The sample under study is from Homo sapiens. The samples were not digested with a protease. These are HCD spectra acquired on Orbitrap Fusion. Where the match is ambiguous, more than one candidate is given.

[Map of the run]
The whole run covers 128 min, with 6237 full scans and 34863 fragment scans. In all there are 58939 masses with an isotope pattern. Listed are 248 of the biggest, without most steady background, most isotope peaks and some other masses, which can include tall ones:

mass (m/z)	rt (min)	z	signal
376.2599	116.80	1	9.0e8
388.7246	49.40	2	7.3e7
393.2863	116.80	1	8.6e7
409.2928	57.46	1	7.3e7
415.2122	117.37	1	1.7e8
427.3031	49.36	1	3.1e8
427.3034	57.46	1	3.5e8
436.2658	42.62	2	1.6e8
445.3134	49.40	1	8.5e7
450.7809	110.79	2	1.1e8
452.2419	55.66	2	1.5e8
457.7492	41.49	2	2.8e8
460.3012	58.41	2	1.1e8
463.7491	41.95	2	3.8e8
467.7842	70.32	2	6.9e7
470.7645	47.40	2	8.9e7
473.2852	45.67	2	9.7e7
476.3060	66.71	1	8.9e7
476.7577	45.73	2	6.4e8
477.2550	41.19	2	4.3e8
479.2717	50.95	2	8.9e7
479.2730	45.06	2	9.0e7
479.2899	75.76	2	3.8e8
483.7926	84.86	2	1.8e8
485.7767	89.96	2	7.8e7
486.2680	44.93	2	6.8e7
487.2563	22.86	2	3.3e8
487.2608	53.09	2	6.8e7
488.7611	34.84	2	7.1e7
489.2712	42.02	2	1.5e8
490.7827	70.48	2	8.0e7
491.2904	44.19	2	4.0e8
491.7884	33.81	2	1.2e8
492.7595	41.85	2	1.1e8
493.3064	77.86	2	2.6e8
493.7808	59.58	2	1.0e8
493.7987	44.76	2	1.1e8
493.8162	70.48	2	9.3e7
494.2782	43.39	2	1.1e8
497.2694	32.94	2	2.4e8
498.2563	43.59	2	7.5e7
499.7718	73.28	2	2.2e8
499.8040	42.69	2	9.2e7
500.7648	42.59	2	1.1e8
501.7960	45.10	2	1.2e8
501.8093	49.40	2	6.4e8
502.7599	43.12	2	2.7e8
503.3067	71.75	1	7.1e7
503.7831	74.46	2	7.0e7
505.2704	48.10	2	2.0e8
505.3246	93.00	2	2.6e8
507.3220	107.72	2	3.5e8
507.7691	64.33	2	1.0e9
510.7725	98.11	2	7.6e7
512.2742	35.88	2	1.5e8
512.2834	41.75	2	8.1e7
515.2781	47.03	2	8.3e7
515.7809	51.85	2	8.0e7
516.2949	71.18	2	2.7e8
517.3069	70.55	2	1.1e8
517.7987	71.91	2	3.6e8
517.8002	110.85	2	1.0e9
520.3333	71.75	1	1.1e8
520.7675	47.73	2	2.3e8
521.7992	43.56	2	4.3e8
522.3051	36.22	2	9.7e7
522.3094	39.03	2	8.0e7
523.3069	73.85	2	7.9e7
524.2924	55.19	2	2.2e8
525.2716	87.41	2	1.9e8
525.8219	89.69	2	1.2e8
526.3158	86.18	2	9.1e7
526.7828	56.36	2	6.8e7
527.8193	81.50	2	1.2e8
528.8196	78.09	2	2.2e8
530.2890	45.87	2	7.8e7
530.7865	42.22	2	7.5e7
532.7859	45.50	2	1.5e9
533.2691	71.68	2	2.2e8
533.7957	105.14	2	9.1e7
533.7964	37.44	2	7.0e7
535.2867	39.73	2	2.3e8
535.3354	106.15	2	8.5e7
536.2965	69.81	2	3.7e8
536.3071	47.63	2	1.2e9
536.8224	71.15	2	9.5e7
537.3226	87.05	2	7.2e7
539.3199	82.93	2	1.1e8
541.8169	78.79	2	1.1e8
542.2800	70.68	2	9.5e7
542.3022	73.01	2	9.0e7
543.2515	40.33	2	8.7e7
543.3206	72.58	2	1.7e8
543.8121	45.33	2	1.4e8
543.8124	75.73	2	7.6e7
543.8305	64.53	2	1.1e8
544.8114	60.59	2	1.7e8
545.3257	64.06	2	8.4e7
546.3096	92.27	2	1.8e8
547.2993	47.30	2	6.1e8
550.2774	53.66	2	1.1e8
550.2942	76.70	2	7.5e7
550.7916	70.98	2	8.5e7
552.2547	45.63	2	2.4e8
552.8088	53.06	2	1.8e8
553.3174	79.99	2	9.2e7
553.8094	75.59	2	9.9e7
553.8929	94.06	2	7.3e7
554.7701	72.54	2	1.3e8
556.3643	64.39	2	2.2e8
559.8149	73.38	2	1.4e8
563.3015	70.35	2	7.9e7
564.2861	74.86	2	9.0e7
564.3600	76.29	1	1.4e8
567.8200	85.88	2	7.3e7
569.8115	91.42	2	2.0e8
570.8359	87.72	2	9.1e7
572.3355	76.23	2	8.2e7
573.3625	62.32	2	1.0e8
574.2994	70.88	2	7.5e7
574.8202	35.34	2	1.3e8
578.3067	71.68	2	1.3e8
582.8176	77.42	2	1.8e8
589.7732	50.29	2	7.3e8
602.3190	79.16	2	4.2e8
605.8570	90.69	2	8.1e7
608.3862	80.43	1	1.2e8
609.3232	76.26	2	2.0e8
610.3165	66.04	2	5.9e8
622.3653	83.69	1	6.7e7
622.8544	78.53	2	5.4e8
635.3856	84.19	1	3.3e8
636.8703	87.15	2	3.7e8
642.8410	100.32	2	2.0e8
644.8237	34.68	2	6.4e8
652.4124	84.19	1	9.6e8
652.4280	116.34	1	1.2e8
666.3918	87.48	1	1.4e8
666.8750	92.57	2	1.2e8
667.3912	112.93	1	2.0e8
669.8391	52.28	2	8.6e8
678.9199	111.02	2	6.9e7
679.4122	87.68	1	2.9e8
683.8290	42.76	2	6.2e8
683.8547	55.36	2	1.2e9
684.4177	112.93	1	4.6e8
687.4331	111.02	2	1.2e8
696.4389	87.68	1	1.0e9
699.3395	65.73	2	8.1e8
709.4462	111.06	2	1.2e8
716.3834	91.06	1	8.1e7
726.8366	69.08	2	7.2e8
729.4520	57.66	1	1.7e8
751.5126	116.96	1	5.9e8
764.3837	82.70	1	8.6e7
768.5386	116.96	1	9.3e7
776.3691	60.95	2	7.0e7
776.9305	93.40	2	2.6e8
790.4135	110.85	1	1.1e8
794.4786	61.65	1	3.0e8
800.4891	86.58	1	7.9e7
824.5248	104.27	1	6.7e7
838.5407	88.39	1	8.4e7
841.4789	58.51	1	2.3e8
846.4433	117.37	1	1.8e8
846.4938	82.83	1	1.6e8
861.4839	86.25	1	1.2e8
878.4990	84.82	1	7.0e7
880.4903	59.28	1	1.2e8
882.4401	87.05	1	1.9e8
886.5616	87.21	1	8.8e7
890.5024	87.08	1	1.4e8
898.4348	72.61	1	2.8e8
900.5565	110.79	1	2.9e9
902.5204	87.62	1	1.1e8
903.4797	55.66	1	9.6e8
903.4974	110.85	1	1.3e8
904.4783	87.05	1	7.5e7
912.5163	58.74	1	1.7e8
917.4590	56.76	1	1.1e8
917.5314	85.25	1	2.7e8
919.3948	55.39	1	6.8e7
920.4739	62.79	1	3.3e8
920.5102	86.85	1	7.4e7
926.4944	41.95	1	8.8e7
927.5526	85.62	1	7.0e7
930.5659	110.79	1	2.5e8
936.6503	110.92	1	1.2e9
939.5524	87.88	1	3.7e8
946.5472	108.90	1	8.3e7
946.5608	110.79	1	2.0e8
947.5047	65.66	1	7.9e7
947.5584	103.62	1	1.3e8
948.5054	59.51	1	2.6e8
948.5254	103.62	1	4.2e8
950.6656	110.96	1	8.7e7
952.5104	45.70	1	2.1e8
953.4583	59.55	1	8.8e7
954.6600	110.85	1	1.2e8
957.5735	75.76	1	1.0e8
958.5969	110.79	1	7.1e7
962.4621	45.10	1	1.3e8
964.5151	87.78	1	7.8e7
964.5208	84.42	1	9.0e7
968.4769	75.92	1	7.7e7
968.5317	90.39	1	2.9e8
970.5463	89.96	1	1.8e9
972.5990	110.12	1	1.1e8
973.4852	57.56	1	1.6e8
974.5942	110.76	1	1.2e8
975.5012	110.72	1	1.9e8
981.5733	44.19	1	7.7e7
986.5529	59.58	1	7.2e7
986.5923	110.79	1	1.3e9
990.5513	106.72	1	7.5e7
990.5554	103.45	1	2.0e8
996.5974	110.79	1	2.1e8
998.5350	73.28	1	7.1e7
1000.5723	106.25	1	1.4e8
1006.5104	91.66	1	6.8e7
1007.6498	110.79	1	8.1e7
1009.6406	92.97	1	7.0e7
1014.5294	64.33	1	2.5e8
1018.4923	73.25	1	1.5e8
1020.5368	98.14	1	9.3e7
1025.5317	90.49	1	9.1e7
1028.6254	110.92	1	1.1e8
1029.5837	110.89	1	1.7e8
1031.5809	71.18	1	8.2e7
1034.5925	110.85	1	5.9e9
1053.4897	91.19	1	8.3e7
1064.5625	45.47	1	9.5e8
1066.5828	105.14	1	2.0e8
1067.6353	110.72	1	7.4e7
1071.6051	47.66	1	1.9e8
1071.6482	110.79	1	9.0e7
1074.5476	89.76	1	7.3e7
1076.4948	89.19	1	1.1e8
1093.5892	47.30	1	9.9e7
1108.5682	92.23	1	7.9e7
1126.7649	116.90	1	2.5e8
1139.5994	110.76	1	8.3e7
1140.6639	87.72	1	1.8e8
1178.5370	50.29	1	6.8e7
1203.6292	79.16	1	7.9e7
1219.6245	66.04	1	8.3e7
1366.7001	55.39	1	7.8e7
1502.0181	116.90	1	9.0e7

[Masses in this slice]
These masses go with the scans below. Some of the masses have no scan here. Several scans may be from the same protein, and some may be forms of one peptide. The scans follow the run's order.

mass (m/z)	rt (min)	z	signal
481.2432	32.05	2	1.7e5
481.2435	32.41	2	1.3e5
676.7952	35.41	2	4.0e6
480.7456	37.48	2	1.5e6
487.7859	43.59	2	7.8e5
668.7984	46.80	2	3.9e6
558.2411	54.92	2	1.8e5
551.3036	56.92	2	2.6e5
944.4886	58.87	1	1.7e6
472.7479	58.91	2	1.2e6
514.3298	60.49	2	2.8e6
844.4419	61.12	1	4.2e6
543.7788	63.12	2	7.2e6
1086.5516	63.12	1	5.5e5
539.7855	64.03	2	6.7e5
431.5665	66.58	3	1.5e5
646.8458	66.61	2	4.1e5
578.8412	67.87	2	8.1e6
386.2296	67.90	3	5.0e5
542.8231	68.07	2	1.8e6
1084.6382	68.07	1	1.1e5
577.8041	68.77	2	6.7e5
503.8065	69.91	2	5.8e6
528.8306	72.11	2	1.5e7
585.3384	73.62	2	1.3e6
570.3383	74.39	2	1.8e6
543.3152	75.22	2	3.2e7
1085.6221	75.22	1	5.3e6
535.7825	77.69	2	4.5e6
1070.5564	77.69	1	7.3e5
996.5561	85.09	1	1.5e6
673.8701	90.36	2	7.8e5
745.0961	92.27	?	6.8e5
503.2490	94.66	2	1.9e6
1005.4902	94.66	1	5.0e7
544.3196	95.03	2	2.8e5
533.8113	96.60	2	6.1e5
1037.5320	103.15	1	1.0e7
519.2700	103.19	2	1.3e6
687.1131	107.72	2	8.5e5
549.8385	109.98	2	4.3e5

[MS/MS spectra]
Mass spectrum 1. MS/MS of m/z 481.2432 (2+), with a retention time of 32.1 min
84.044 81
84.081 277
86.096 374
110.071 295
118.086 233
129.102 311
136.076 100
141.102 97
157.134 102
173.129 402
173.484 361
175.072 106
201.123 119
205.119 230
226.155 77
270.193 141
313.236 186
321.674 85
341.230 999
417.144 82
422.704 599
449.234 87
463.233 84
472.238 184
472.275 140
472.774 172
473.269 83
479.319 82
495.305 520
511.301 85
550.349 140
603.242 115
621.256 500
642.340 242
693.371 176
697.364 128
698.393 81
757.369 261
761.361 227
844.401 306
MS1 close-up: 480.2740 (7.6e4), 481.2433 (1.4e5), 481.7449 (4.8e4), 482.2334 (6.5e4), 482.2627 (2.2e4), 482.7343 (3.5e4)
Annotation: 118.086 [y1 +V], 205.119 [y2 +S], 621.256 [y6], 270.193 [b2 +RL], 341.230 [b3 +A], 495.305 [b5 +PG], 642.340 [b6 +M(ox)], 321.674 [b6 2+], 757.369 [b7 +D], 844.401 [b8 +S], 422.704 [b8 2+], 603.242 [y6-H2O], 693.371 [b7-CH4SO], 313.236 [a3], 472.238 [p-H2O 2+], 417.144 [int PGM(ox)D], 86.096 [immonium L/I]
Call: RLAPGM(ox)DSV (99%)

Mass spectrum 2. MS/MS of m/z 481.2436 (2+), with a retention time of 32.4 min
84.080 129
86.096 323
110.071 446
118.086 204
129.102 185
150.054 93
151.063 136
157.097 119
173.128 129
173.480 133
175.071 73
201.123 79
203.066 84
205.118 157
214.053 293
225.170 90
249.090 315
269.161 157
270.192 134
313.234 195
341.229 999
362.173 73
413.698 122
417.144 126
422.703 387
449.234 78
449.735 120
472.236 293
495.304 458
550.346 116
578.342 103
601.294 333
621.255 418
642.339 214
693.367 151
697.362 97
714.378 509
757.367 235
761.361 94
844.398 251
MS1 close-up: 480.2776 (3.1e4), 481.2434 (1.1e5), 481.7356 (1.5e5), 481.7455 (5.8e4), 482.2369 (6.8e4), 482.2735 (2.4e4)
The same precursor as scan 1 and at about the same time. Shared peaks include scan 1's b5, b6, b7, b8, b8 2+, y1, y2 and y6.
Annotation: 118.086 [y1 +V], 205.118 [y2 +S], 621.255 [y6], 270.192 [b2 +RL], 341.229 [b3 +A], 495.304 [b5 +PG], 642.339 [b6 +M(ox)], 757.367 [b7 +D], 844.398 [b8 +S], 422.703 [b8 2+], 578.342 [b6-CH4SO], 693.367 [b7-CH4SO], 413.698 [b8-H2O 2+], 313.234 [a3], 472.236 [p-H2O 2+], 175.071 [int DS-CO], 203.066 [int DS], 417.144 [int PGM(ox)D], 86.096 [immonium L/I]
Call: RLAPGM(ox)DSV (99%)

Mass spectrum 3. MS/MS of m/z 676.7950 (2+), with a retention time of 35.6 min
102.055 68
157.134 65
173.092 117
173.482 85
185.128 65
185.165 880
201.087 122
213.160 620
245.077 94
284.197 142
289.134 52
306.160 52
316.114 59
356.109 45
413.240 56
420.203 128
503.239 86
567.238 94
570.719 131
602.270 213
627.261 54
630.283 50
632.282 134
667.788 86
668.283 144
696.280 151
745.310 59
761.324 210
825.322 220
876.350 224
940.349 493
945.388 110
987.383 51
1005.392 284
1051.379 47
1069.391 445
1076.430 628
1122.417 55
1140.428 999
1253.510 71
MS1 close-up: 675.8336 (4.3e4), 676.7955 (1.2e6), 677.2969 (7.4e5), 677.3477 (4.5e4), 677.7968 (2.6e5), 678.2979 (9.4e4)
Annotation: 306.160 [y2 +RM], 420.203 [y3 +N], 567.238 [y4 +M(ox)], 696.280 [y5 +E], 825.322 [y6 +E], 940.349 [y7 +D], 1069.391 [y8 +E], 1140.428 [y9 +A], 570.719 [y9 2+], 1253.510 [y10 +L], 627.261 [y10 2+], 213.160 [b2 +VL], 284.197 [b3 +A], 413.240 [b4 +E], 602.270 [b10 2+], 289.134 [y2-NH3], 503.239 [y4-CH4SO], 632.282 [y5-CH4SO], 761.324 [y6-CH4SO], 876.350 [y7-CH4SO], 1005.392 [y8-CH4SO], 1051.379 [y8-H2O], 1076.430 [y9-CH4SO], 1122.417 [y9-H2O], 185.165 [a2], 667.788 [p-H2O 2+], 668.283 [p-NH3 2+], 157.134 [int LA-CO], 173.092 [int AE-CO], 185.128 [int LA], 201.087 [int AE], 245.077 [int ED], 316.114 [int AED], 102.055 [immonium E]
Call: VLAEDEEM(ox)NRM (99%)

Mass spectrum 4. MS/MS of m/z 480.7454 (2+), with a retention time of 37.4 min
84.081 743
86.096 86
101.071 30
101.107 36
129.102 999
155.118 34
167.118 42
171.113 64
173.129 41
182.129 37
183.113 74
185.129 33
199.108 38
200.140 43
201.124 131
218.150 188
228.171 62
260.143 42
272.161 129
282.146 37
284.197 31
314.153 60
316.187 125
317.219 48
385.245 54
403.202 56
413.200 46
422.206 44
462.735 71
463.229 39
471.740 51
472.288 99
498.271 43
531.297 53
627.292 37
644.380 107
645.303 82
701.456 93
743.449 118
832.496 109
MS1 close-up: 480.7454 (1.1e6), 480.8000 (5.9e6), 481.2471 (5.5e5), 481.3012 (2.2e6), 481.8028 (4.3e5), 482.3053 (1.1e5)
Annotation: 316.187 [y3 +PTV], 463.229 [y4 +M(ox)], 498.271 [b5], 645.303 [b6 +M(ox)], 201.124 [y2-H2O], 282.146 [b3-NH3], 627.292 [b6-H2O], 101.071 [a1], 200.140 [a2], 471.740 [p-H2O 2+]
Call: QVAAQM(ox)PTV (80%) or KSPGQM(ox)TVP (5%)
The fragments do not clearly separate these candidates.
Probably co-isolated: KMTVAIVKA (2+, m/z 480.80): 218.150 [y2], 260.143 [b2], 317.219 [y3], 531.297 [b5], 644.380 [b6], 701.456 [y7], 743.449 [b7], 832.496 [y8]

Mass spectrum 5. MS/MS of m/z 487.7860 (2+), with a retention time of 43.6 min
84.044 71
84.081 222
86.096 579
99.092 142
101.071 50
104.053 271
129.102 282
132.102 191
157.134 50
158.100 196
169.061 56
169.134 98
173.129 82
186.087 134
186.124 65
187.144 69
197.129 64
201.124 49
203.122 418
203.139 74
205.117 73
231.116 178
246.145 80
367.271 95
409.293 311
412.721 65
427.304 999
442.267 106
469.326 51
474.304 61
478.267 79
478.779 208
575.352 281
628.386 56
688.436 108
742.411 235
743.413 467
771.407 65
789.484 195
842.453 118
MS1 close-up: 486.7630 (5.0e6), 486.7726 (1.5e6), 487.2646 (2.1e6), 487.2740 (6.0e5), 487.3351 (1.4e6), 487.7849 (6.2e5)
Annotation: 474.304 [y4], 575.352 [y5 +T], 688.436 [y6 +I], 789.484 [y7 +T], 186.087 [b2 +GQ], 169.061 [b2-NH3], 478.779 [p-H2O 2+], 84.044 [immonium Q-NH3], 86.096 [immonium L/I], 101.071 [immonium Q]
Call: GQTITISRV (99%)

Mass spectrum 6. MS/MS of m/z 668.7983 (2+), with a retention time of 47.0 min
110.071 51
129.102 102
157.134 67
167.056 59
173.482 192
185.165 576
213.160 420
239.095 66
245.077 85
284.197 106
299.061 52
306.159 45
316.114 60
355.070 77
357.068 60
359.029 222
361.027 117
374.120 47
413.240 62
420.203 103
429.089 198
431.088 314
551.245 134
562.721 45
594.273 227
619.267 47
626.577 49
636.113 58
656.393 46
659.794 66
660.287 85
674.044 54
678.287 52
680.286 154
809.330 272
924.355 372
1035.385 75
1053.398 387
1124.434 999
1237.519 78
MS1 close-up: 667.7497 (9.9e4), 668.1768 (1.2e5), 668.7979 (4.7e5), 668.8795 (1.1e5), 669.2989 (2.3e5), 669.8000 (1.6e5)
Against scan 3, this peptide measures about 15.99 Da lighter. Shared peaks include that scan's b2, b3, b4, y2 and y3. Shifted by that mass, divided by the ion's charge: that scan's b10 2+ to 594.273, y4 to 551.245, y5 to 680.286, y6 to 809.330, y7 to 924.355.
Annotation: 306.159 [y2 +RM], 420.203 [y3 +N], 551.245 [y4 +M], 680.286 [y5 +E], 809.330 [y6 +E], 924.355 [y7 +D], 1053.398 [y8 +E], 1124.434 [y9 +A], 562.721 [y9 2+], 1237.519 [y10 +L], 619.267 [y10 2+], 213.160 [b2 +VL], 284.197 [b3 +A], 413.240 [b4 +E], 594.273 [b10 2+], 1035.385 [y8-H2O], 185.165 [a2], 659.794 [p-H2O 2+], 660.287 [p-NH3 2+], 245.077 [int ED], 316.114 [int AED], 374.120 [int EDE]
Call: VLAEDEEMNRM (99%)

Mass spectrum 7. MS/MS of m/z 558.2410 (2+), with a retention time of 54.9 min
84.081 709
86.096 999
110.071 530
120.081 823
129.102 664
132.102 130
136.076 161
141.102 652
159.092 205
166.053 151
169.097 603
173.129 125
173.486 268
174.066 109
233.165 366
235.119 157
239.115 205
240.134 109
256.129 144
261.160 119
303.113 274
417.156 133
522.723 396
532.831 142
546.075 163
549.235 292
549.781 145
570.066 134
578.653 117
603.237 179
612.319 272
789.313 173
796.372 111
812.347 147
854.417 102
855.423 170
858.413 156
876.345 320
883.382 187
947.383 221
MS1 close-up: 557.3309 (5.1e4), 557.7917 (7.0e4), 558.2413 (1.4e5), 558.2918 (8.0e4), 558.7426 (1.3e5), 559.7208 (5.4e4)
Annotation: 166.053 [y1 +M(ox)], 303.113 [y2 +H], 417.156 [y3 +N], 603.237 [y4 +W], 789.313 [y5 +W], 876.345 [y6 +S], 947.383 [y7 +A], 522.723 [y8 2+ +P], 169.097 [b2 +AP], 240.134 [b3 +A], 239.115 [y2-CH4SO], 812.347 [y6-CH4SO], 883.382 [y7-CH4SO], 141.102 [a2], 549.235 [p-H2O 2+], 256.129 [int PAS], 110.071 [immonium H], 159.092 [immonium W]
Call: APASWWNHM(ox) (99%)

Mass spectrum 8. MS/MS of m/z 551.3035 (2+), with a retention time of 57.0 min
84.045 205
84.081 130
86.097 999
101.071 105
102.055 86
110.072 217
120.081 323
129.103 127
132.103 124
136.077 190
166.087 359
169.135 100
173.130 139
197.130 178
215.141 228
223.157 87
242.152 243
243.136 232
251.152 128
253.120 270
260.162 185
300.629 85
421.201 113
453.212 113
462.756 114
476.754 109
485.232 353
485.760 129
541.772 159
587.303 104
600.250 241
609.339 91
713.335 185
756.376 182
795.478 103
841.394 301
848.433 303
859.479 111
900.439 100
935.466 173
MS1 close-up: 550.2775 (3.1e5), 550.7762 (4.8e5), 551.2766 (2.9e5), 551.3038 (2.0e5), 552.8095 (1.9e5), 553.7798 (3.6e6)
Annotation: 132.103 [y1 +I], 859.479 [y7], 243.136 [b2 +EI], 485.760 [b8 2+], 795.478 [y7-CH4SO], 609.339 [b5-H2O], 756.376 [b6-H2O], 476.754 [b8-H2O 2+], 102.055 [a1], 215.141 [a2], 84.045 [immonium E-H2O], 86.097 [immonium L/I]
Call: EIIDRM(ox)PVI (80%) or QLNLSAM(ox)PVL (10%)
The fragments do not clearly separate these candidates.

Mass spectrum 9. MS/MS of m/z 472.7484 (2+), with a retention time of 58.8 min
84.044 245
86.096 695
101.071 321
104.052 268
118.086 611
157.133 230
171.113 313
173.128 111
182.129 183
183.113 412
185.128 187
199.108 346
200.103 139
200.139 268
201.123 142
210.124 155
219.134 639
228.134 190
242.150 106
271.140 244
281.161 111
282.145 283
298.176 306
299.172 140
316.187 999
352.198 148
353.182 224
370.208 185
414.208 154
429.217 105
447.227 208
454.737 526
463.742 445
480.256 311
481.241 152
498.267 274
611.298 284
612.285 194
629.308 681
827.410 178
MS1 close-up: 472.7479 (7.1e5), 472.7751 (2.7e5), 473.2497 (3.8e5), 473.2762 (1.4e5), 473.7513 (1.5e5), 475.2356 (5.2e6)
Annotation: 118.086 [y1 +V], 219.134 [y2 +T], 316.187 [y3 +P], 447.227 [y4 +M], 228.134 [b2 +QV], 299.172 [b3 +A], 370.208 [b4 +A], 498.267 [b5 +Q], 629.308 [b6 +M], 827.410 [b8 +PT], 201.123 [y2-H2O], 298.176 [y3-H2O], 429.217 [y4-H2O], 210.124 [b2-H2O], 281.161 [b3-H2O], 282.145 [b3-NH3], 352.198 [b4-H2O], 353.182 [b4-NH3], 480.256 [b5-H2O], 481.241 [b5-NH3], 611.298 [b6-H2O], 612.285 [b6-NH3], 101.071 [a1], 200.139 [a2], 463.742 [p-H2O 2+], 171.113 [int VA], 199.108 [int PT], 200.103 [int AQ], 242.150 [int VAA], 271.140 [int AAQ], 84.044 [immonium Q-NH3], 104.052 [immonium M]
Call: QVAAQMPTV (99%)

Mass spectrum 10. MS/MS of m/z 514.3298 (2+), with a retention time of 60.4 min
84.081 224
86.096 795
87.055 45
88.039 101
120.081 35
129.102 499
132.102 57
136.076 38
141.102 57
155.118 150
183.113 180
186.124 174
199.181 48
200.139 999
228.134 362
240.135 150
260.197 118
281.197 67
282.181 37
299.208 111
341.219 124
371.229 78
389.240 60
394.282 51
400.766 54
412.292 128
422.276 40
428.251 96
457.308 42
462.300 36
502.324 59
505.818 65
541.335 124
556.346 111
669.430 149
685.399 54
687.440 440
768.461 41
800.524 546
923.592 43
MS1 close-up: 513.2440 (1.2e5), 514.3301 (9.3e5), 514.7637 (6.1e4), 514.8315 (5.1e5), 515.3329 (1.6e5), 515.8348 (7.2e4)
Annotation: 132.102 [y1 +L], 260.197 [y2 +K], 389.240 [y3 +E], 502.324 [y4 +I], 687.440 [y6 +GK], 800.524 [y7 +I], 400.766 [y7 2+], 457.308 [y8 2+ +L], 228.134 [b2 +NL], 341.219 [b3 +I], 768.461 [b7], 371.229 [y3-H2O], 669.430 [y6-H2O], 87.055 [a1], 200.139 [a2], 505.818 [p-NH3 2+], 186.124 [int GK], 299.208 [int IGK], 412.292 [int LIGK], 428.251 [int GKIE], 84.081 [immonium K-NH3], 86.096 [immonium L/I]
Call: NLIGKIEKL (99%)

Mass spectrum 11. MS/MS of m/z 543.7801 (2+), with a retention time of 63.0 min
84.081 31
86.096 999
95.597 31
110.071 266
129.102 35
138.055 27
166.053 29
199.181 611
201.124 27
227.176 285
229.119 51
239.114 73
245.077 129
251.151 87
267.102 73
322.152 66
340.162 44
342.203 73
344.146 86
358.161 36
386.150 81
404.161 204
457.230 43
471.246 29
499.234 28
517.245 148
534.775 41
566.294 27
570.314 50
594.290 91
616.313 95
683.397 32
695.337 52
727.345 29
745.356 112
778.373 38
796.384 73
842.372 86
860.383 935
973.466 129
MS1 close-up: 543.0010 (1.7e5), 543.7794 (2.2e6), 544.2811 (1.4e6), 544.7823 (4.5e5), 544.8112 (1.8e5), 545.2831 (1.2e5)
Annotation: 166.053 [y1 +M(ox)], 267.102 [y2 +T], 404.161 [y3 +H], 517.245 [y4 +L], 616.313 [y5 +V], 745.356 [y6 +E], 860.383 [y7 +D], 973.466 [y8 +L], 227.176 [b2 +LL], 342.203 [b3 +D], 471.246 [b4 +E], 570.314 [b5 +V], 683.397 [b6 +L], 340.162 [y3-CH4SO], 386.150 [y3-H2O], 499.234 [y4-H2O], 727.345 [y6-H2O], 796.384 [y7-CH4SO], 842.372 [y7-H2O], 199.181 [a2], 534.775 [p-H2O 2+], 201.124 [int LD-CO], 229.119 [int LD], 239.114 [int HT], 245.077 [int DE], 251.151 [int LH], 344.146 [int DEV], 358.161 [int LDE], 457.230 [int LDEV], 86.096 [immonium L/I], 110.071 [immonium H]
Call: LLDEVLHTM(ox) (99%)

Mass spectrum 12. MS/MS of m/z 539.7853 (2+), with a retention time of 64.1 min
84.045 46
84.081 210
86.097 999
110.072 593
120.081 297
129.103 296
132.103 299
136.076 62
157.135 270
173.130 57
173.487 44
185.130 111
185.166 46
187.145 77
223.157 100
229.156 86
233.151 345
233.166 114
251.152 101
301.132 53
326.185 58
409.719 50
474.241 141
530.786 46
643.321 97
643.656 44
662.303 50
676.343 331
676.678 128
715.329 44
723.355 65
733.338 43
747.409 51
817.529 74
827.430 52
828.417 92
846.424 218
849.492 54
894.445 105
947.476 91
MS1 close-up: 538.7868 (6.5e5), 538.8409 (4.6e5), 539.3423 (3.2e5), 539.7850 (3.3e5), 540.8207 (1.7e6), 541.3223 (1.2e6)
Annotation: 132.103 [y1 +L], 233.151 [y2 +T], 747.409 [y6], 894.445 [y7 +M(ox)], 185.130 [b2 +AL], 733.338 [b6], 846.424 [b7 +I], 947.476 [b8 +T], 474.241 [b8 2+], 715.329 [b6-H2O], 828.417 [b7-H2O], 157.135 [a2], 530.786 [p-H2O 2+], 301.132 [int YH], 86.097 [immonium L/I], 110.072 [immonium H], 136.076 [immonium Y]
Call: ALM(ox)YHTITL (99%)

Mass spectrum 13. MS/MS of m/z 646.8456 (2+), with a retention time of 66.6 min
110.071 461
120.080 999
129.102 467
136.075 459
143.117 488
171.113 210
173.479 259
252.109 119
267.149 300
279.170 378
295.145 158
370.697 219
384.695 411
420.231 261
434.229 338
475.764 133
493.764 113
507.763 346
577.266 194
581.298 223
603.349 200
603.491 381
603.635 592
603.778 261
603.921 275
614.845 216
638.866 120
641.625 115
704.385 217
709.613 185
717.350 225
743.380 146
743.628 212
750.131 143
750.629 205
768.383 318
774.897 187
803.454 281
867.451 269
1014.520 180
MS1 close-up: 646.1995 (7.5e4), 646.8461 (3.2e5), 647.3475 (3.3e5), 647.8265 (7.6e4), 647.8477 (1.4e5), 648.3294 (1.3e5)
Annotation: 279.170 [y2 +FL], 171.113 [b2 +GL], 768.383 [b7], 384.695 [b7 2+], 867.451 [b8 +V], 434.229 [b8 2+], 1014.520 [b9 +F], 507.763 [b9 2+], 581.298 [b10 2+ +F], 704.385 [b7-CH4SO], 803.454 [b8-CH4SO], 143.117 [a2], 614.845 [p-CH4SO 2+], 252.109 [int NH], 267.149 [int FF-CO], 295.145 [int FF], 110.071 [immonium H], 120.080 [immonium F]
Call: GLM(ox)KANHVFFL (99%)

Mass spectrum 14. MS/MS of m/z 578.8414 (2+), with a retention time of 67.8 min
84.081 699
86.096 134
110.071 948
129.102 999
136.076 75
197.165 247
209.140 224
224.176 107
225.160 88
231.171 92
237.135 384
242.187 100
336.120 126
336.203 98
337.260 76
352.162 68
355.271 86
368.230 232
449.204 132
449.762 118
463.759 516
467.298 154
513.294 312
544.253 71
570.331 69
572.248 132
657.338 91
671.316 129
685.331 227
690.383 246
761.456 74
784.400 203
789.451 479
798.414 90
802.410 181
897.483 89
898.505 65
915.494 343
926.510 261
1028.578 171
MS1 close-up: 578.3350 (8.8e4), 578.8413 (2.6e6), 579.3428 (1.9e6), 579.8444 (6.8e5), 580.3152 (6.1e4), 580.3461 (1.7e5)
Annotation: 231.171 [y2 +VL], 368.230 [y3 +H], 467.298 [y4 +V], 802.410 [y7 +GYD], 915.494 [y8 +L], 1028.578 [y9 +L], 242.187 [b2 +KL], 355.271 [b3 +L], 690.383 [b6 +GYD], 789.451 [b7 +V], 926.510 [b8 +H], 463.759 [b8 2+], 513.294 [b9 2+ +V], 784.400 [y7-H2O], 897.483 [y8-H2O], 224.176 [b2-H2O], 225.160 [b2-NH3], 337.260 [b3-H2O], 761.456 [a7], 570.331 [p-NH3 2+], 209.140 [int VH-CO], 237.135 [int VH], 336.120 [int GYD], 336.203 [int VHV], 352.162 [int DVH], 449.204 [int LGYD], 84.081 [immonium K-NH3], 86.096 [immonium L/I], 110.071 [immonium H], 136.076 [immonium Y]
Call: KLLGYDVHVL (99%)

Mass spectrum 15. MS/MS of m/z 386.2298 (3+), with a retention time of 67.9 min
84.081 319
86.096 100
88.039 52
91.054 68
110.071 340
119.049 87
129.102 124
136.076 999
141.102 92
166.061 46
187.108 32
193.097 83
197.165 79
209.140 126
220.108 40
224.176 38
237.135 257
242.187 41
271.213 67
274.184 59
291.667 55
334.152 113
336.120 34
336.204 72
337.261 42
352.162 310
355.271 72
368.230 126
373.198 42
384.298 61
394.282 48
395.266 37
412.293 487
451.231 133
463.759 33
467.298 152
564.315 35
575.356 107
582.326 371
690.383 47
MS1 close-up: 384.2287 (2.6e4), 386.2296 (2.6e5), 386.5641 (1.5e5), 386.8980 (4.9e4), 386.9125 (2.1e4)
Same neutral mass as scan 14, at another charge and at about the same time. Recurring here: that scan's b2, b3, b6, b8 2+, y3 and y4.
Annotation: 368.230 [y3 +HVL], 467.298 [y4 +V], 582.326 [y5 +D], 291.667 [y5 2+], 373.198 [y6 2+ +Y], 242.187 [b2 +KL], 355.271 [b3 +L], 412.293 [b4 +G], 575.356 [b5 +Y], 690.383 [b6 +D], 463.759 [b8 2+ +VH], 564.315 [y5-H2O], 224.176 [b2-H2O], 337.261 [b3-H2O], 394.282 [b4-H2O], 395.266 [b4-NH3], 384.298 [a4], 209.140 [int VH-CO], 237.135 [int VH], 336.120 [int GYD], 336.204 [int VHV], 352.162 [int DVH], 451.231 [int DVHV], 84.081 [immonium K-NH3], 86.096 [immonium L/I], 88.039 [immonium D], 110.071 [immonium H], 136.076 [immonium Y]
Call: KLLGYDVHVL (99%)

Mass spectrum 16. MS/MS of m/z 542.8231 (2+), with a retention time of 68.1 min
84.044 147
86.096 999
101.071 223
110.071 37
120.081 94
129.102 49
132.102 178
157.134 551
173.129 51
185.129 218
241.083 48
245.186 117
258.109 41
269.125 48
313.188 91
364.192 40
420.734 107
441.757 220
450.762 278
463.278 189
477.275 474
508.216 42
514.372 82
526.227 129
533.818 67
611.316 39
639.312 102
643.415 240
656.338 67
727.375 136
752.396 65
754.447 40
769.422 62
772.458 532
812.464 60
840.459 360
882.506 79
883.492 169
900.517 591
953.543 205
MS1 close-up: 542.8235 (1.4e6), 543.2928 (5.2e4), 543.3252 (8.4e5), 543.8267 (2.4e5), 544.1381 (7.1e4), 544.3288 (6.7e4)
Annotation: 132.102 [y1 +L], 245.186 [y2 +L], 514.372 [y4 +RL], 643.415 [y5 +E], 772.458 [y6 +E], 900.517 [y7 +Q], 450.762 [y7 2+], 185.129 [b2 +AL], 313.188 [b3 +Q], 727.375 [b6 +EER], 364.192 [b6 2+], 840.459 [b7 +L], 420.734 [b7 2+], 953.543 [b8 +L], 477.275 [b8 2+], 754.447 [y6-H2O], 882.506 [y7-H2O], 883.492 [y7-NH3], 441.757 [y7-H2O 2+], 157.134 [a2], 812.464 [a7], 533.818 [p-H2O 2+], 258.109 [int QE], 84.044 [immonium E-H2O], 86.096 [immonium L/I], 101.071 [immonium Q]
Call: ALQEERLLL (99%)

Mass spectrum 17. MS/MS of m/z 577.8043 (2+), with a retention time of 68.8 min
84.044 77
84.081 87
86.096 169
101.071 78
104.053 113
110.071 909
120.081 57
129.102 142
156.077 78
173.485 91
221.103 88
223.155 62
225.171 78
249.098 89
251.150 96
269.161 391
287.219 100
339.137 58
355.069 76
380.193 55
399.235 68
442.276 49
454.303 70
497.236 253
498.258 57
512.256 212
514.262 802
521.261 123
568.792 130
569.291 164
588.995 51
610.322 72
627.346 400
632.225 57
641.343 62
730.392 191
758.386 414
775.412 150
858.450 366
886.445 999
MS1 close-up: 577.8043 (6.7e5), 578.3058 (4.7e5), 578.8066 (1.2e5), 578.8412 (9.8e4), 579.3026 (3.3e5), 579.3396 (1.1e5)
Annotation: 269.161 [y2 +HL], 641.343 [y5 +IMQ], 399.235 [b3 +RLE], 514.262 [b4 +D], 627.346 [b5 +I], 758.386 [b6 +M], 886.445 [b7 +Q], 512.256 [b8 2+ +H], 251.150 [y2-H2O], 380.193 [y3-NH3], 497.236 [b4-NH3], 610.322 [b5-NH3], 730.392 [a6], 858.450 [a7], 568.792 [p-H2O 2+], 569.291 [p-NH3 2+], 84.044 [immonium E-H2O], 86.096 [immonium L/I], 101.071 [immonium Q], 104.053 [immonium M], 110.071 [immonium H]
Call: RLEDIMQHL (99%)

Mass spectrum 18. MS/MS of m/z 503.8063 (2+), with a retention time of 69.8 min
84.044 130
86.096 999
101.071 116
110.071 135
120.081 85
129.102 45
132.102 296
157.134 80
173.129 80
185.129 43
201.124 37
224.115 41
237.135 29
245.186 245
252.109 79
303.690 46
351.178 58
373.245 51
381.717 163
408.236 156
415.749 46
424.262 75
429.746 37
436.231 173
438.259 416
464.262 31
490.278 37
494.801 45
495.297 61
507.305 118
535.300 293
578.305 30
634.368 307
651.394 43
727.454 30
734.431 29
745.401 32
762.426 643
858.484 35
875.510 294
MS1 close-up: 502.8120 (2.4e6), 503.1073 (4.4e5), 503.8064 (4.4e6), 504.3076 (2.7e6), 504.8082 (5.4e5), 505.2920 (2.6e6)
Annotation: 132.102 [y1 +L], 245.186 [y2 +L], 373.245 [y3 +Q], 185.129 [b2 +AL], 436.231 [b4 +NH], 535.300 [b5 +V], 634.368 [b6 +V], 762.426 [b7 +Q], 381.717 [b7 2+], 875.510 [b8 +L], 438.259 [b8 2+], 745.401 [b7-NH3], 858.484 [b8-NH3], 429.746 [b8-NH3 2+], 157.134 [a2], 408.236 [a4], 507.305 [a5], 734.431 [a7], 494.801 [p-H2O 2+], 495.297 [p-NH3 2+], 224.115 [int NH-CO], 237.135 [int HV], 252.109 [int NH], 351.178 [int NHV], 464.262 [int LNHV], 84.044 [immonium Q-NH3], 86.096 [immonium L/I], 101.071 [immonium Q], 110.071 [immonium H]
Call: ALNHVVQLL (99%)

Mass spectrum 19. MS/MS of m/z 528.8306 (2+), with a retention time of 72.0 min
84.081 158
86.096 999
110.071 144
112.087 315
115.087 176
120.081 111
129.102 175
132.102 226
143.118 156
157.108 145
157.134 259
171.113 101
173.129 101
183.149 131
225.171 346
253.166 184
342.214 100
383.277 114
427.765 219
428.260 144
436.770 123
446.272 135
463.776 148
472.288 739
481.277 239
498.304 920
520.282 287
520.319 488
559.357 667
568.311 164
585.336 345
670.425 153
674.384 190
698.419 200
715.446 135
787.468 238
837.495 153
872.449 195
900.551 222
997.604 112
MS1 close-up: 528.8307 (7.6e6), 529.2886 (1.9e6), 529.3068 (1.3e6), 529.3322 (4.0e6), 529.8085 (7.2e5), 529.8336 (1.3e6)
Annotation: 132.102 [y1 +L], 559.357 [y5], 674.384 [y6 +D], 787.468 [y7 +L], 900.551 [y8 +L], 383.277 [b3 +RLL], 498.304 [b4 +D], 585.336 [b5 +S], 698.419 [b6 +L], 427.765 [b7 2+ +R], 342.214 [y3-NH3], 253.166 [b2-NH3], 481.277 [b4-NH3], 568.311 [b5-NH3], 837.495 [b7-NH3], 670.425 [a6], 520.319 [p-NH3 2+], 428.260 [int SLRA], 86.096 [immonium L/I], 112.087 [immonium R-NH3]
Call: RLLDSLRAL (99%)

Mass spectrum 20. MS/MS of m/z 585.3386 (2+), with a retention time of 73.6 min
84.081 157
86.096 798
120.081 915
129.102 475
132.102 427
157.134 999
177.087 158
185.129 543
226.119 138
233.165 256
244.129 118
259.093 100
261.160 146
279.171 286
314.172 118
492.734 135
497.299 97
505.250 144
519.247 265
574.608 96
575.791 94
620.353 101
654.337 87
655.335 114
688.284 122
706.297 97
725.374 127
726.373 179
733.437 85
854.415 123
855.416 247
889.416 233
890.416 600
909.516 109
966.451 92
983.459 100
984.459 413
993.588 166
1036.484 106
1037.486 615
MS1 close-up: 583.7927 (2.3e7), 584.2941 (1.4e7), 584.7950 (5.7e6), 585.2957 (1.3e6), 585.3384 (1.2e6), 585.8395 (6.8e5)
Annotation: 177.087 [y2 +SA], 909.516 [y8], 261.160 [b2 +FL], 993.588 [b8], 497.299 [b8 2+], 233.165 [a2], 86.096 [immonium L/I], 120.081 [immonium F]
Call: FLLQQHLISA (60%)

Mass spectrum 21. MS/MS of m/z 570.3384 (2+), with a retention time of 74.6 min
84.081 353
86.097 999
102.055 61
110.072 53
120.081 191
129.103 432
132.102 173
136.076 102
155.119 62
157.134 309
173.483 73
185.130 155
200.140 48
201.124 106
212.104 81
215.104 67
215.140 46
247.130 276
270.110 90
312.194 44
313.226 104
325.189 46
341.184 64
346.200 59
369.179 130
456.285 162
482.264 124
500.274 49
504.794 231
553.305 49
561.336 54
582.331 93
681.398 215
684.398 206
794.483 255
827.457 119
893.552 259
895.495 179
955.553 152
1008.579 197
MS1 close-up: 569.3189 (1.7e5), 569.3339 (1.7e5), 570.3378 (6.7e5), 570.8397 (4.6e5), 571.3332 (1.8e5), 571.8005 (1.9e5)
Annotation: 132.102 [y1 +I], 247.130 [y2 +D], 346.200 [y3 +V], 827.457 [y8], 313.226 [b3 +KIA], 582.331 [b6 +PGD], 681.398 [b7 +V], 794.483 [b8 +I], 893.552 [b9 +V], 1008.579 [b10 +D], 504.794 [b10 2+], 561.336 [p-H2O 2+], 215.104 [int DV], 270.110 [int PGD], 369.179 [int PGDV], 482.264 [int PGDVI], 84.081 [immonium K-NH3], 86.097 [immonium L/I]
Call: KIAPGDVIVDI (99%)
Probably co-isolated: ALEEKIPNIL (2+, m/z 570.34): 185.130 [b2], 456.285 [y4], 684.398 [b6], 895.495 [b8], 955.553 [y8]

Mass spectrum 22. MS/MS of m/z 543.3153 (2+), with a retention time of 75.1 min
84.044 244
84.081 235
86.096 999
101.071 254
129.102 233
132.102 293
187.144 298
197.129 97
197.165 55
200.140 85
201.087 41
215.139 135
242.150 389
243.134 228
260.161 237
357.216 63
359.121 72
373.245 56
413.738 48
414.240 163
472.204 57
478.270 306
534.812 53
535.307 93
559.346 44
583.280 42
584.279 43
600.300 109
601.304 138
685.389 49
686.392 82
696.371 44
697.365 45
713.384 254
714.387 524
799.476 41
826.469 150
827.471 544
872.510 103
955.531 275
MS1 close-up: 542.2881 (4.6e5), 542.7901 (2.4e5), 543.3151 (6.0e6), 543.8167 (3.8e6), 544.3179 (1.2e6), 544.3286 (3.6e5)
Annotation: 132.102 [y1 +L], 260.161 [y2 +Q], 373.245 [y3 +L], 357.216 [b3 +KLD], 600.300 [b5 +DQ], 713.384 [b6 +I], 826.469 [b7 +L], 413.738 [b7 2+], 242.150 [y2-H2O], 243.134 [y2-NH3], 685.389 [a6], 359.121 [int DDQ], 472.204 [int LDDQ], 84.044 [immonium Q-NH3], 84.081 [immonium K-NH3], 86.096 [immonium L/I], 101.071 [immonium Q]
Call: KLDDQILQL (95%)

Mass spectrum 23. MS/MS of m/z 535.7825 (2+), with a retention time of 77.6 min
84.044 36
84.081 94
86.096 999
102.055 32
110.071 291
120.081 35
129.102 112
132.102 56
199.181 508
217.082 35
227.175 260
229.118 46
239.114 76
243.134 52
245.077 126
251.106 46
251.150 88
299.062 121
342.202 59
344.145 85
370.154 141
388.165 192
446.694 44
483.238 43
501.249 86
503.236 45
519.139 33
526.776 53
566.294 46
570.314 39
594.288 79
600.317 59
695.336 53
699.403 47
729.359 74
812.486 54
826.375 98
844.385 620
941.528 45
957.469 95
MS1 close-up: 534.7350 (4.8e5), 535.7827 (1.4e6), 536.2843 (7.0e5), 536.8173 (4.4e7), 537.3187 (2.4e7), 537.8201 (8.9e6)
Against scan 11, this peptide measures about 16.00 Da lighter. Recurring here: scan 11's b2, b3 and b5. Shifted by that mass: that scan's y2 to 251.106, y3 to 388.165, y4 to 501.249, y5 to 600.317, y6 to 729.359.
Annotation: 251.106 [y2 +TM], 388.165 [y3 +H], 501.249 [y4 +L], 600.317 [y5 +V], 729.359 [y6 +E], 844.385 [y7 +D], 957.469 [y8 +L], 227.175 [b2 +LL], 342.202 [b3 +D], 570.314 [b5 +EV], 370.154 [y3-H2O], 483.238 [y4-H2O], 826.375 [y7-H2O], 199.181 [a2], 526.776 [p-H2O 2+], 217.082 [int DE-CO], 229.118 [int LD], 239.114 [int HT], 245.077 [int DE], 251.150 [int LH], 344.145 [int DEV], 84.044 [immonium E-H2O], 86.096 [immonium L/I], 102.055 [immonium E], 110.071 [immonium H]
Call: LLDEVLHTM (99%)

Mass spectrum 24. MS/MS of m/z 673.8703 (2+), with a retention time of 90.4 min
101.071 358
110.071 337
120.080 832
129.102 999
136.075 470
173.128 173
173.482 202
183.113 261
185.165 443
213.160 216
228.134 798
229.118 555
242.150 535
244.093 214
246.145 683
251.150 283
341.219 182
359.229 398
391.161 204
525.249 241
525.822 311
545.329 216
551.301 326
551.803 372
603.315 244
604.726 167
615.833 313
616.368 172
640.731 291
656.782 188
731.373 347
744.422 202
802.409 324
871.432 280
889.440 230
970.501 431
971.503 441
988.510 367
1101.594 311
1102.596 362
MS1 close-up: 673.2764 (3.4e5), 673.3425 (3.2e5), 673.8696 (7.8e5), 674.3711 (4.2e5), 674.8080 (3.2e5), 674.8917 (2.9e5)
Annotation: 246.145 [y2 +QV], 359.229 [y3 +L], 545.329 [y5 +SV], 616.368 [y6 +A], 744.422 [y7 +Q], 213.160 [b2 +VI], 341.219 [b3 +Q], 603.315 [b5 +DF], 731.373 [b6 +Q], 802.409 [b7 +A], 889.440 [b8 +S], 988.510 [b9 +V], 1101.594 [b10 +L], 228.134 [y2-H2O], 229.118 [y2-NH3], 871.432 [b8-H2O], 970.501 [b9-H2O], 185.165 [a2], 242.150 [int IQ], 244.093 [int QD], 391.161 [int QDF], 101.071 [immonium Q], 120.080 [immonium F], 971.503 [b9-H2O M+1], 1102.596 [b10 M+1]
Call: VIQDFQASVLQV (99%)

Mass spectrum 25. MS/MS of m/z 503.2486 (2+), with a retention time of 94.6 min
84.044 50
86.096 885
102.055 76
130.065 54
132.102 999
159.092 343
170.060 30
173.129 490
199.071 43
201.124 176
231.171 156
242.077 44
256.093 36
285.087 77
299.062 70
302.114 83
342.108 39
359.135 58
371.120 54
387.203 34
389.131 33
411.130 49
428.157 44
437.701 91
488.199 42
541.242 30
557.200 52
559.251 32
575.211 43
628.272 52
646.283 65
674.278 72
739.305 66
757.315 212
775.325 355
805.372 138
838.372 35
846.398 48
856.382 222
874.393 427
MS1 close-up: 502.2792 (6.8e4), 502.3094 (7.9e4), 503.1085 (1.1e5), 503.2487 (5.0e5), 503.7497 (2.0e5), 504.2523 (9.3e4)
Annotation: 132.102 [y1 +L], 231.171 [y2 +V], 805.372 [y7], 201.124 [b2 +SI], 387.203 [b3 +W], 559.251 [b5 +DG], 646.283 [b6 +S], 775.325 [b7 +E], 874.393 [b8 +V], 541.242 [b5-H2O], 628.272 [b6-H2O], 757.315 [b7-H2O], 856.382 [b8-H2O], 173.129 [a2], 846.398 [a8], 302.114 [int WD], 359.135 [int WDG], 389.131 [int DGSE], 84.044 [immonium E-H2O], 86.096 [immonium L/I], 102.055 [immonium E], 159.092 [immonium W]
Call: SIWDGSEVL (99%)

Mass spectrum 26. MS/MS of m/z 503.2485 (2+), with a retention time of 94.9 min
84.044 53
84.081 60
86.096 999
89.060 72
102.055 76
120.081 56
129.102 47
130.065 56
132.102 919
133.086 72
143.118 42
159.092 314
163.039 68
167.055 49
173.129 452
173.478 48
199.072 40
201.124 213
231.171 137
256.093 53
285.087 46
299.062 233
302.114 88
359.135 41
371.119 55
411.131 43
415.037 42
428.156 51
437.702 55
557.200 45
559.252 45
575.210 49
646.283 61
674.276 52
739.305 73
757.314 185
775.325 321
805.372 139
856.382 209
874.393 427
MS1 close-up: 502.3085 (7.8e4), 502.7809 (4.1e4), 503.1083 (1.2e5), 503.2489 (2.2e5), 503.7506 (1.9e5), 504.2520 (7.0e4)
The same precursor as scan 25 and at about the same time. Recurring here: that scan's b2, b5, b6, b7, b8, y1, y2 and y7.
Annotation: 132.102 [y1 +L], 231.171 [y2 +V], 805.372 [y7], 201.124 [b2 +SI], 559.252 [b5 +WDG], 646.283 [b6 +S], 775.325 [b7 +E], 874.393 [b8 +V], 757.314 [b7-H2O], 856.382 [b8-H2O], 173.129 [a2], 302.114 [int WD], 359.135 [int WDG], 84.044 [immonium E-H2O], 86.096 [immonium L/I], 102.055 [immonium E], 159.092 [immonium W]
Call: SIWDGSEVL (99%)

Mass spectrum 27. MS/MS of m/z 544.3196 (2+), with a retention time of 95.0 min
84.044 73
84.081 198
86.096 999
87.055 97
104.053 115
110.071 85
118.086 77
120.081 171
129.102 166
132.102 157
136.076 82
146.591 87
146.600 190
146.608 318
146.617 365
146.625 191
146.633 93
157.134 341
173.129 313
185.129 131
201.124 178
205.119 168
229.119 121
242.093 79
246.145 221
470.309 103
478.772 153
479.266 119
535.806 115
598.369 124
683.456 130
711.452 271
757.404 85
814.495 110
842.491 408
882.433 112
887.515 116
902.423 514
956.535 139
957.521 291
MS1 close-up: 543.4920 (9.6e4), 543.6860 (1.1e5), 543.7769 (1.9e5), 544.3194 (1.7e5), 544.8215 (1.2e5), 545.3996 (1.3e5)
Annotation: 132.102 [y1 +L], 246.145 [y2 +N], 887.515 [y7], 201.124 [b2 +SL], 470.309 [b4 +LR], 598.369 [b5 +Q], 711.452 [b6 +L], 842.491 [b7 +M], 956.535 [b8 +N], 478.772 [b8 2+], 229.119 [y2-NH3], 757.404 [y6-NH3], 173.129 [a2], 683.456 [a6], 814.495 [a7], 535.806 [p-NH3 2+], 84.044 [immonium Q-NH3], 86.096 [immonium L/I], 87.055 [immonium N], 104.053 [immonium M]
Call: SLLRQLMNL (99%)

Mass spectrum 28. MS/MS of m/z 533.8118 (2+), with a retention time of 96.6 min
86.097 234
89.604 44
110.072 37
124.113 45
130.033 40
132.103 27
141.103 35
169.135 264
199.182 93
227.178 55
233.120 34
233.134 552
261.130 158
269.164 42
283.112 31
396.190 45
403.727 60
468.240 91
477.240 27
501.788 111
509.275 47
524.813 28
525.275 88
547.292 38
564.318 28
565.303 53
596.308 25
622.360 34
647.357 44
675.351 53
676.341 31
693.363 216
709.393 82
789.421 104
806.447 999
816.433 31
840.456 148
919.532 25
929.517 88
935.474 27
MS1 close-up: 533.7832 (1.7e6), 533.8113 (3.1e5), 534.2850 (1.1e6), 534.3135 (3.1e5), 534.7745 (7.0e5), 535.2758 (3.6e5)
Annotation: 132.103 [y1 +L], 269.164 [y2 +H], 840.456 [y7], 227.178 [b2 +LI], 199.182 [a2], 524.813 [p-H2O 2+], 86.097 [immonium L/I], 110.072 [immonium H]
Call: LIVTEELHL (50%) or LLSELLEHL (10%)
The fragments do not clearly separate these candidates.

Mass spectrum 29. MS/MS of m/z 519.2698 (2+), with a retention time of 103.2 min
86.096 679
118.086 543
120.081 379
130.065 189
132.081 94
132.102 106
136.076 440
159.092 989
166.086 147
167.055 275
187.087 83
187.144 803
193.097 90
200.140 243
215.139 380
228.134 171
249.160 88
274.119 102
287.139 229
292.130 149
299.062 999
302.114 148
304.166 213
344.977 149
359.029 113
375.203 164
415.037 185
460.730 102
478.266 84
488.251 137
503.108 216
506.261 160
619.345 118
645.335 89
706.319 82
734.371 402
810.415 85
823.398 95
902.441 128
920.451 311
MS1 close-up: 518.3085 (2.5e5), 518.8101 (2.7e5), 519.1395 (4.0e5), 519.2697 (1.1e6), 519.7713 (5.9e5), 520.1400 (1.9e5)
Annotation: 118.086 [y1 +V], 304.166 [y2 +W], 823.398 [y7], 215.139 [b2 +TL], 506.261 [b5 +AGY], 619.345 [b6 +I], 734.371 [b7 +D], 920.451 [b8 +W], 488.251 [b5-H2O], 902.441 [b8-H2O], 187.144 [a2], 478.266 [a5], 274.119 [int DW-CO], 292.130 [int AGY], 302.114 [int DW], 86.096 [immonium L/I], 136.076 [immonium Y], 159.092 [immonium W]
Call: TLAGYIDWV (99%)

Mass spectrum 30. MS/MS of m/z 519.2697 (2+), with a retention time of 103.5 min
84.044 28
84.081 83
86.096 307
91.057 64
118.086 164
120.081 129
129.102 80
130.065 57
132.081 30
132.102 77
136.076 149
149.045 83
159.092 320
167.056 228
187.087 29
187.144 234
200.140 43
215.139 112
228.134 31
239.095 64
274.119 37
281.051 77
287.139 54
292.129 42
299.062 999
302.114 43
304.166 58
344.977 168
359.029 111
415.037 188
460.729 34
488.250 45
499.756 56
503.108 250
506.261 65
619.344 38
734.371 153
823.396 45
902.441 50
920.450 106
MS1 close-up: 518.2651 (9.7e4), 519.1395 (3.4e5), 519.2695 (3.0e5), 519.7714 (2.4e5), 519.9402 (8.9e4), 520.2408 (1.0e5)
The same precursor as scan 29 and at about the same time. Shared peaks include scan 29's b2, b5, b6, b7, b8, y1, y2 and y7.
Annotation: 118.086 [y1 +V], 304.166 [y2 +W], 823.396 [y7], 215.139 [b2 +TL], 506.261 [b5 +AGY], 619.344 [b6 +I], 734.371 [b7 +D], 920.450 [b8 +W], 488.250 [b5-H2O], 902.441 [b8-H2O], 187.144 [a2], 292.129 [int AGY], 86.096 [immonium L/I], 136.076 [immonium Y], 159.092 [immonium W]
Call: TLAGYIDWV (99%)

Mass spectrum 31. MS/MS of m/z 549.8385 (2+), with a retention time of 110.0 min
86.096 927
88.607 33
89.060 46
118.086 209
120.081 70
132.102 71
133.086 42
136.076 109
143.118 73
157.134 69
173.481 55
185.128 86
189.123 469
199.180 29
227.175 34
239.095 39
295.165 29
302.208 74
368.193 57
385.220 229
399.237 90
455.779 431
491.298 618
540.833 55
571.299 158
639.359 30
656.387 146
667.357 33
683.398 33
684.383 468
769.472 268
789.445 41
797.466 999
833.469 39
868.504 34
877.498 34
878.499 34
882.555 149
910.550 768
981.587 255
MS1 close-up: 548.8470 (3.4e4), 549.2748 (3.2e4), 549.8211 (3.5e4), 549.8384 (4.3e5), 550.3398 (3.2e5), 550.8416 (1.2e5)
Annotation: 118.086 [y1 +V], 189.123 [y2 +A], 302.208 [y3 +L], 385.220 [b3 +RLD], 571.299 [b4 +W], 684.383 [b5 +L], 797.466 [b6 +L], 399.237 [b6 2+], 910.550 [b7 +L], 455.779 [b7 2+], 981.587 [b8 +A], 491.298 [b8 2+], 368.193 [b3-NH3], 667.357 [b5-NH3], 656.387 [a5], 769.472 [a6], 882.555 [a7], 540.833 [p-H2O 2+], 157.134 [int LA-CO], 185.128 [int LA], 199.180 [int LL-CO], 227.175 [int LL], 86.096 [immonium L/I]
Call: RLDWLLLAV (99%)

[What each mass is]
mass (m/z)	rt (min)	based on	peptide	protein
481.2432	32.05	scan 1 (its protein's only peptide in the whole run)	RLAPGM(ox)DSV	COL7A1 (rests on one peptide)
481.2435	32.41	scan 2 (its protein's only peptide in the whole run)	RLAPGM(ox)DSV	COL7A1 (rests on one peptide)
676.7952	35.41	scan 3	VLAEDEEM(ox)NRM	GNAI1 (or a close relative)
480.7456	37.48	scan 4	QVAAQM(ox)PTV (uncertain)	ACTL6A (or a close relative), if the peptide is right
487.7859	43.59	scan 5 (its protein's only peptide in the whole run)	GQTITISRV	FIP1L1 (rests on one peptide)
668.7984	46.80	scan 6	VLAEDEEMNRM	GNAI1 (or a close relative)
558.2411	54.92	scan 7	APASWWNHM(ox)	FADS1
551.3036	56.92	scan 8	EIIDRM(ox)PVI (uncertain)	LRRCC1, if the peptide is right
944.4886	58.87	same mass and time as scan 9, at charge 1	QVAAQMPTV	ACTL6A (or a close relative)
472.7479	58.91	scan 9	QVAAQMPTV	ACTL6A (or a close relative)
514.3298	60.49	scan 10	NLIGKIEKL	CNTRL
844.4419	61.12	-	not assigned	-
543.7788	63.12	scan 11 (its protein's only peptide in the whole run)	LLDEVLHTM(ox)	SMAD4 (rests on one peptide)
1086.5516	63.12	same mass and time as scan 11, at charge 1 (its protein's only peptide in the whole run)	LLDEVLHTM(ox)	SMAD4 (rests on one peptide)
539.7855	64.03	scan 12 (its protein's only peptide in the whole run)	ALM(ox)YHTITL	CTBP1 (rests on one peptide)
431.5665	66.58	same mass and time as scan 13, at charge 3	GLM(ox)KANHVFFL	FADS1
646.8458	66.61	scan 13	GLM(ox)KANHVFFL	FADS1
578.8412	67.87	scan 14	KLLGYDVHVL	CASP2
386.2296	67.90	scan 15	KLLGYDVHVL	CASP2
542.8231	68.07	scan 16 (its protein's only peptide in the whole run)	ALQEERLLL	PANK4 (rests on one peptide)
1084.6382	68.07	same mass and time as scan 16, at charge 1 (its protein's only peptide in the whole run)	ALQEERLLL	PANK4 (rests on one peptide)
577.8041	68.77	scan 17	RLEDIMQHL	CNTRL
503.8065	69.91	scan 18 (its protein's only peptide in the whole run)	ALNHVVQLL	SREBF2 (rests on one peptide)
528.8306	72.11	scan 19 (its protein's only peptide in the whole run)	RLLDSLRAL	LRRC41 (rests on one peptide)
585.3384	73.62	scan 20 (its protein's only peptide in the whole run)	FLLQQHLISA (uncertain)	RFX5, if the peptide is right (rests on one peptide)
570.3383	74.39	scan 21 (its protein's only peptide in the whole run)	KIAPGDVIVDI	MAGI3 (rests on one peptide)
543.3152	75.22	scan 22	KLDDQILQL	LRRCC1
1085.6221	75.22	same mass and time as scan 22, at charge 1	KLDDQILQL	LRRCC1
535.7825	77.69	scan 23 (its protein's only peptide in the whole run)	LLDEVLHTM	SMAD4 (rests on one peptide)
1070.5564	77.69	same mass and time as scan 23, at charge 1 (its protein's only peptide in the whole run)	LLDEVLHTM	SMAD4 (rests on one peptide)
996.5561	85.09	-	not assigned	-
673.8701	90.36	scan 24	VIQDFQASVLQV	ACTL6A (or a close relative)
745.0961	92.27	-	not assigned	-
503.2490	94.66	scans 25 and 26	SIWDGSEVL	PATL1
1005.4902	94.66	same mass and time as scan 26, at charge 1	SIWDGSEVL	PATL1
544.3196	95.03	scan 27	SLLRQLMNL	PATL1
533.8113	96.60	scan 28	LIVTEELHL (only a guess)	-
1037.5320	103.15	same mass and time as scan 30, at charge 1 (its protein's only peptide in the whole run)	TLAGYIDWV	XPO5 (rests on one peptide)
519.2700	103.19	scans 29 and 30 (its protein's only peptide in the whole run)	TLAGYIDWV	XPO5 (rests on one peptide)
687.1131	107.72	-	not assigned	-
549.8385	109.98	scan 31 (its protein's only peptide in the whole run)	RLDWLLLAV	HPS5 (rests on one peptide)

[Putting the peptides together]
- Scans 7 and 13: 2 peptides of Acyl-CoA (8-3)-desaturase (FADS1, O60427). These scans cover residues 123-133 and 207-215 of its 444 residues.
- Scans 9 and 24: 2 peptides of Actin-like protein 6A (ACTL6A, O96019). These scans cover residues 258-269 and 277-285 of its 429 residues. Each could also come from a close relative. Scan 4 may belong here too.
- Scans 10 and 17: 2 peptides of Centriolin (CNTRL, Q7Z7A1). These scans cover residues 135-143 and 1327-1335 of its 2325 residues.
- Scans 25, 26 and 27: 2 peptides of Protein PAT1 homolog 1 (PATL1, Q86TB9). These scans cover residues 124-132 and 654-662 of its 770 residues.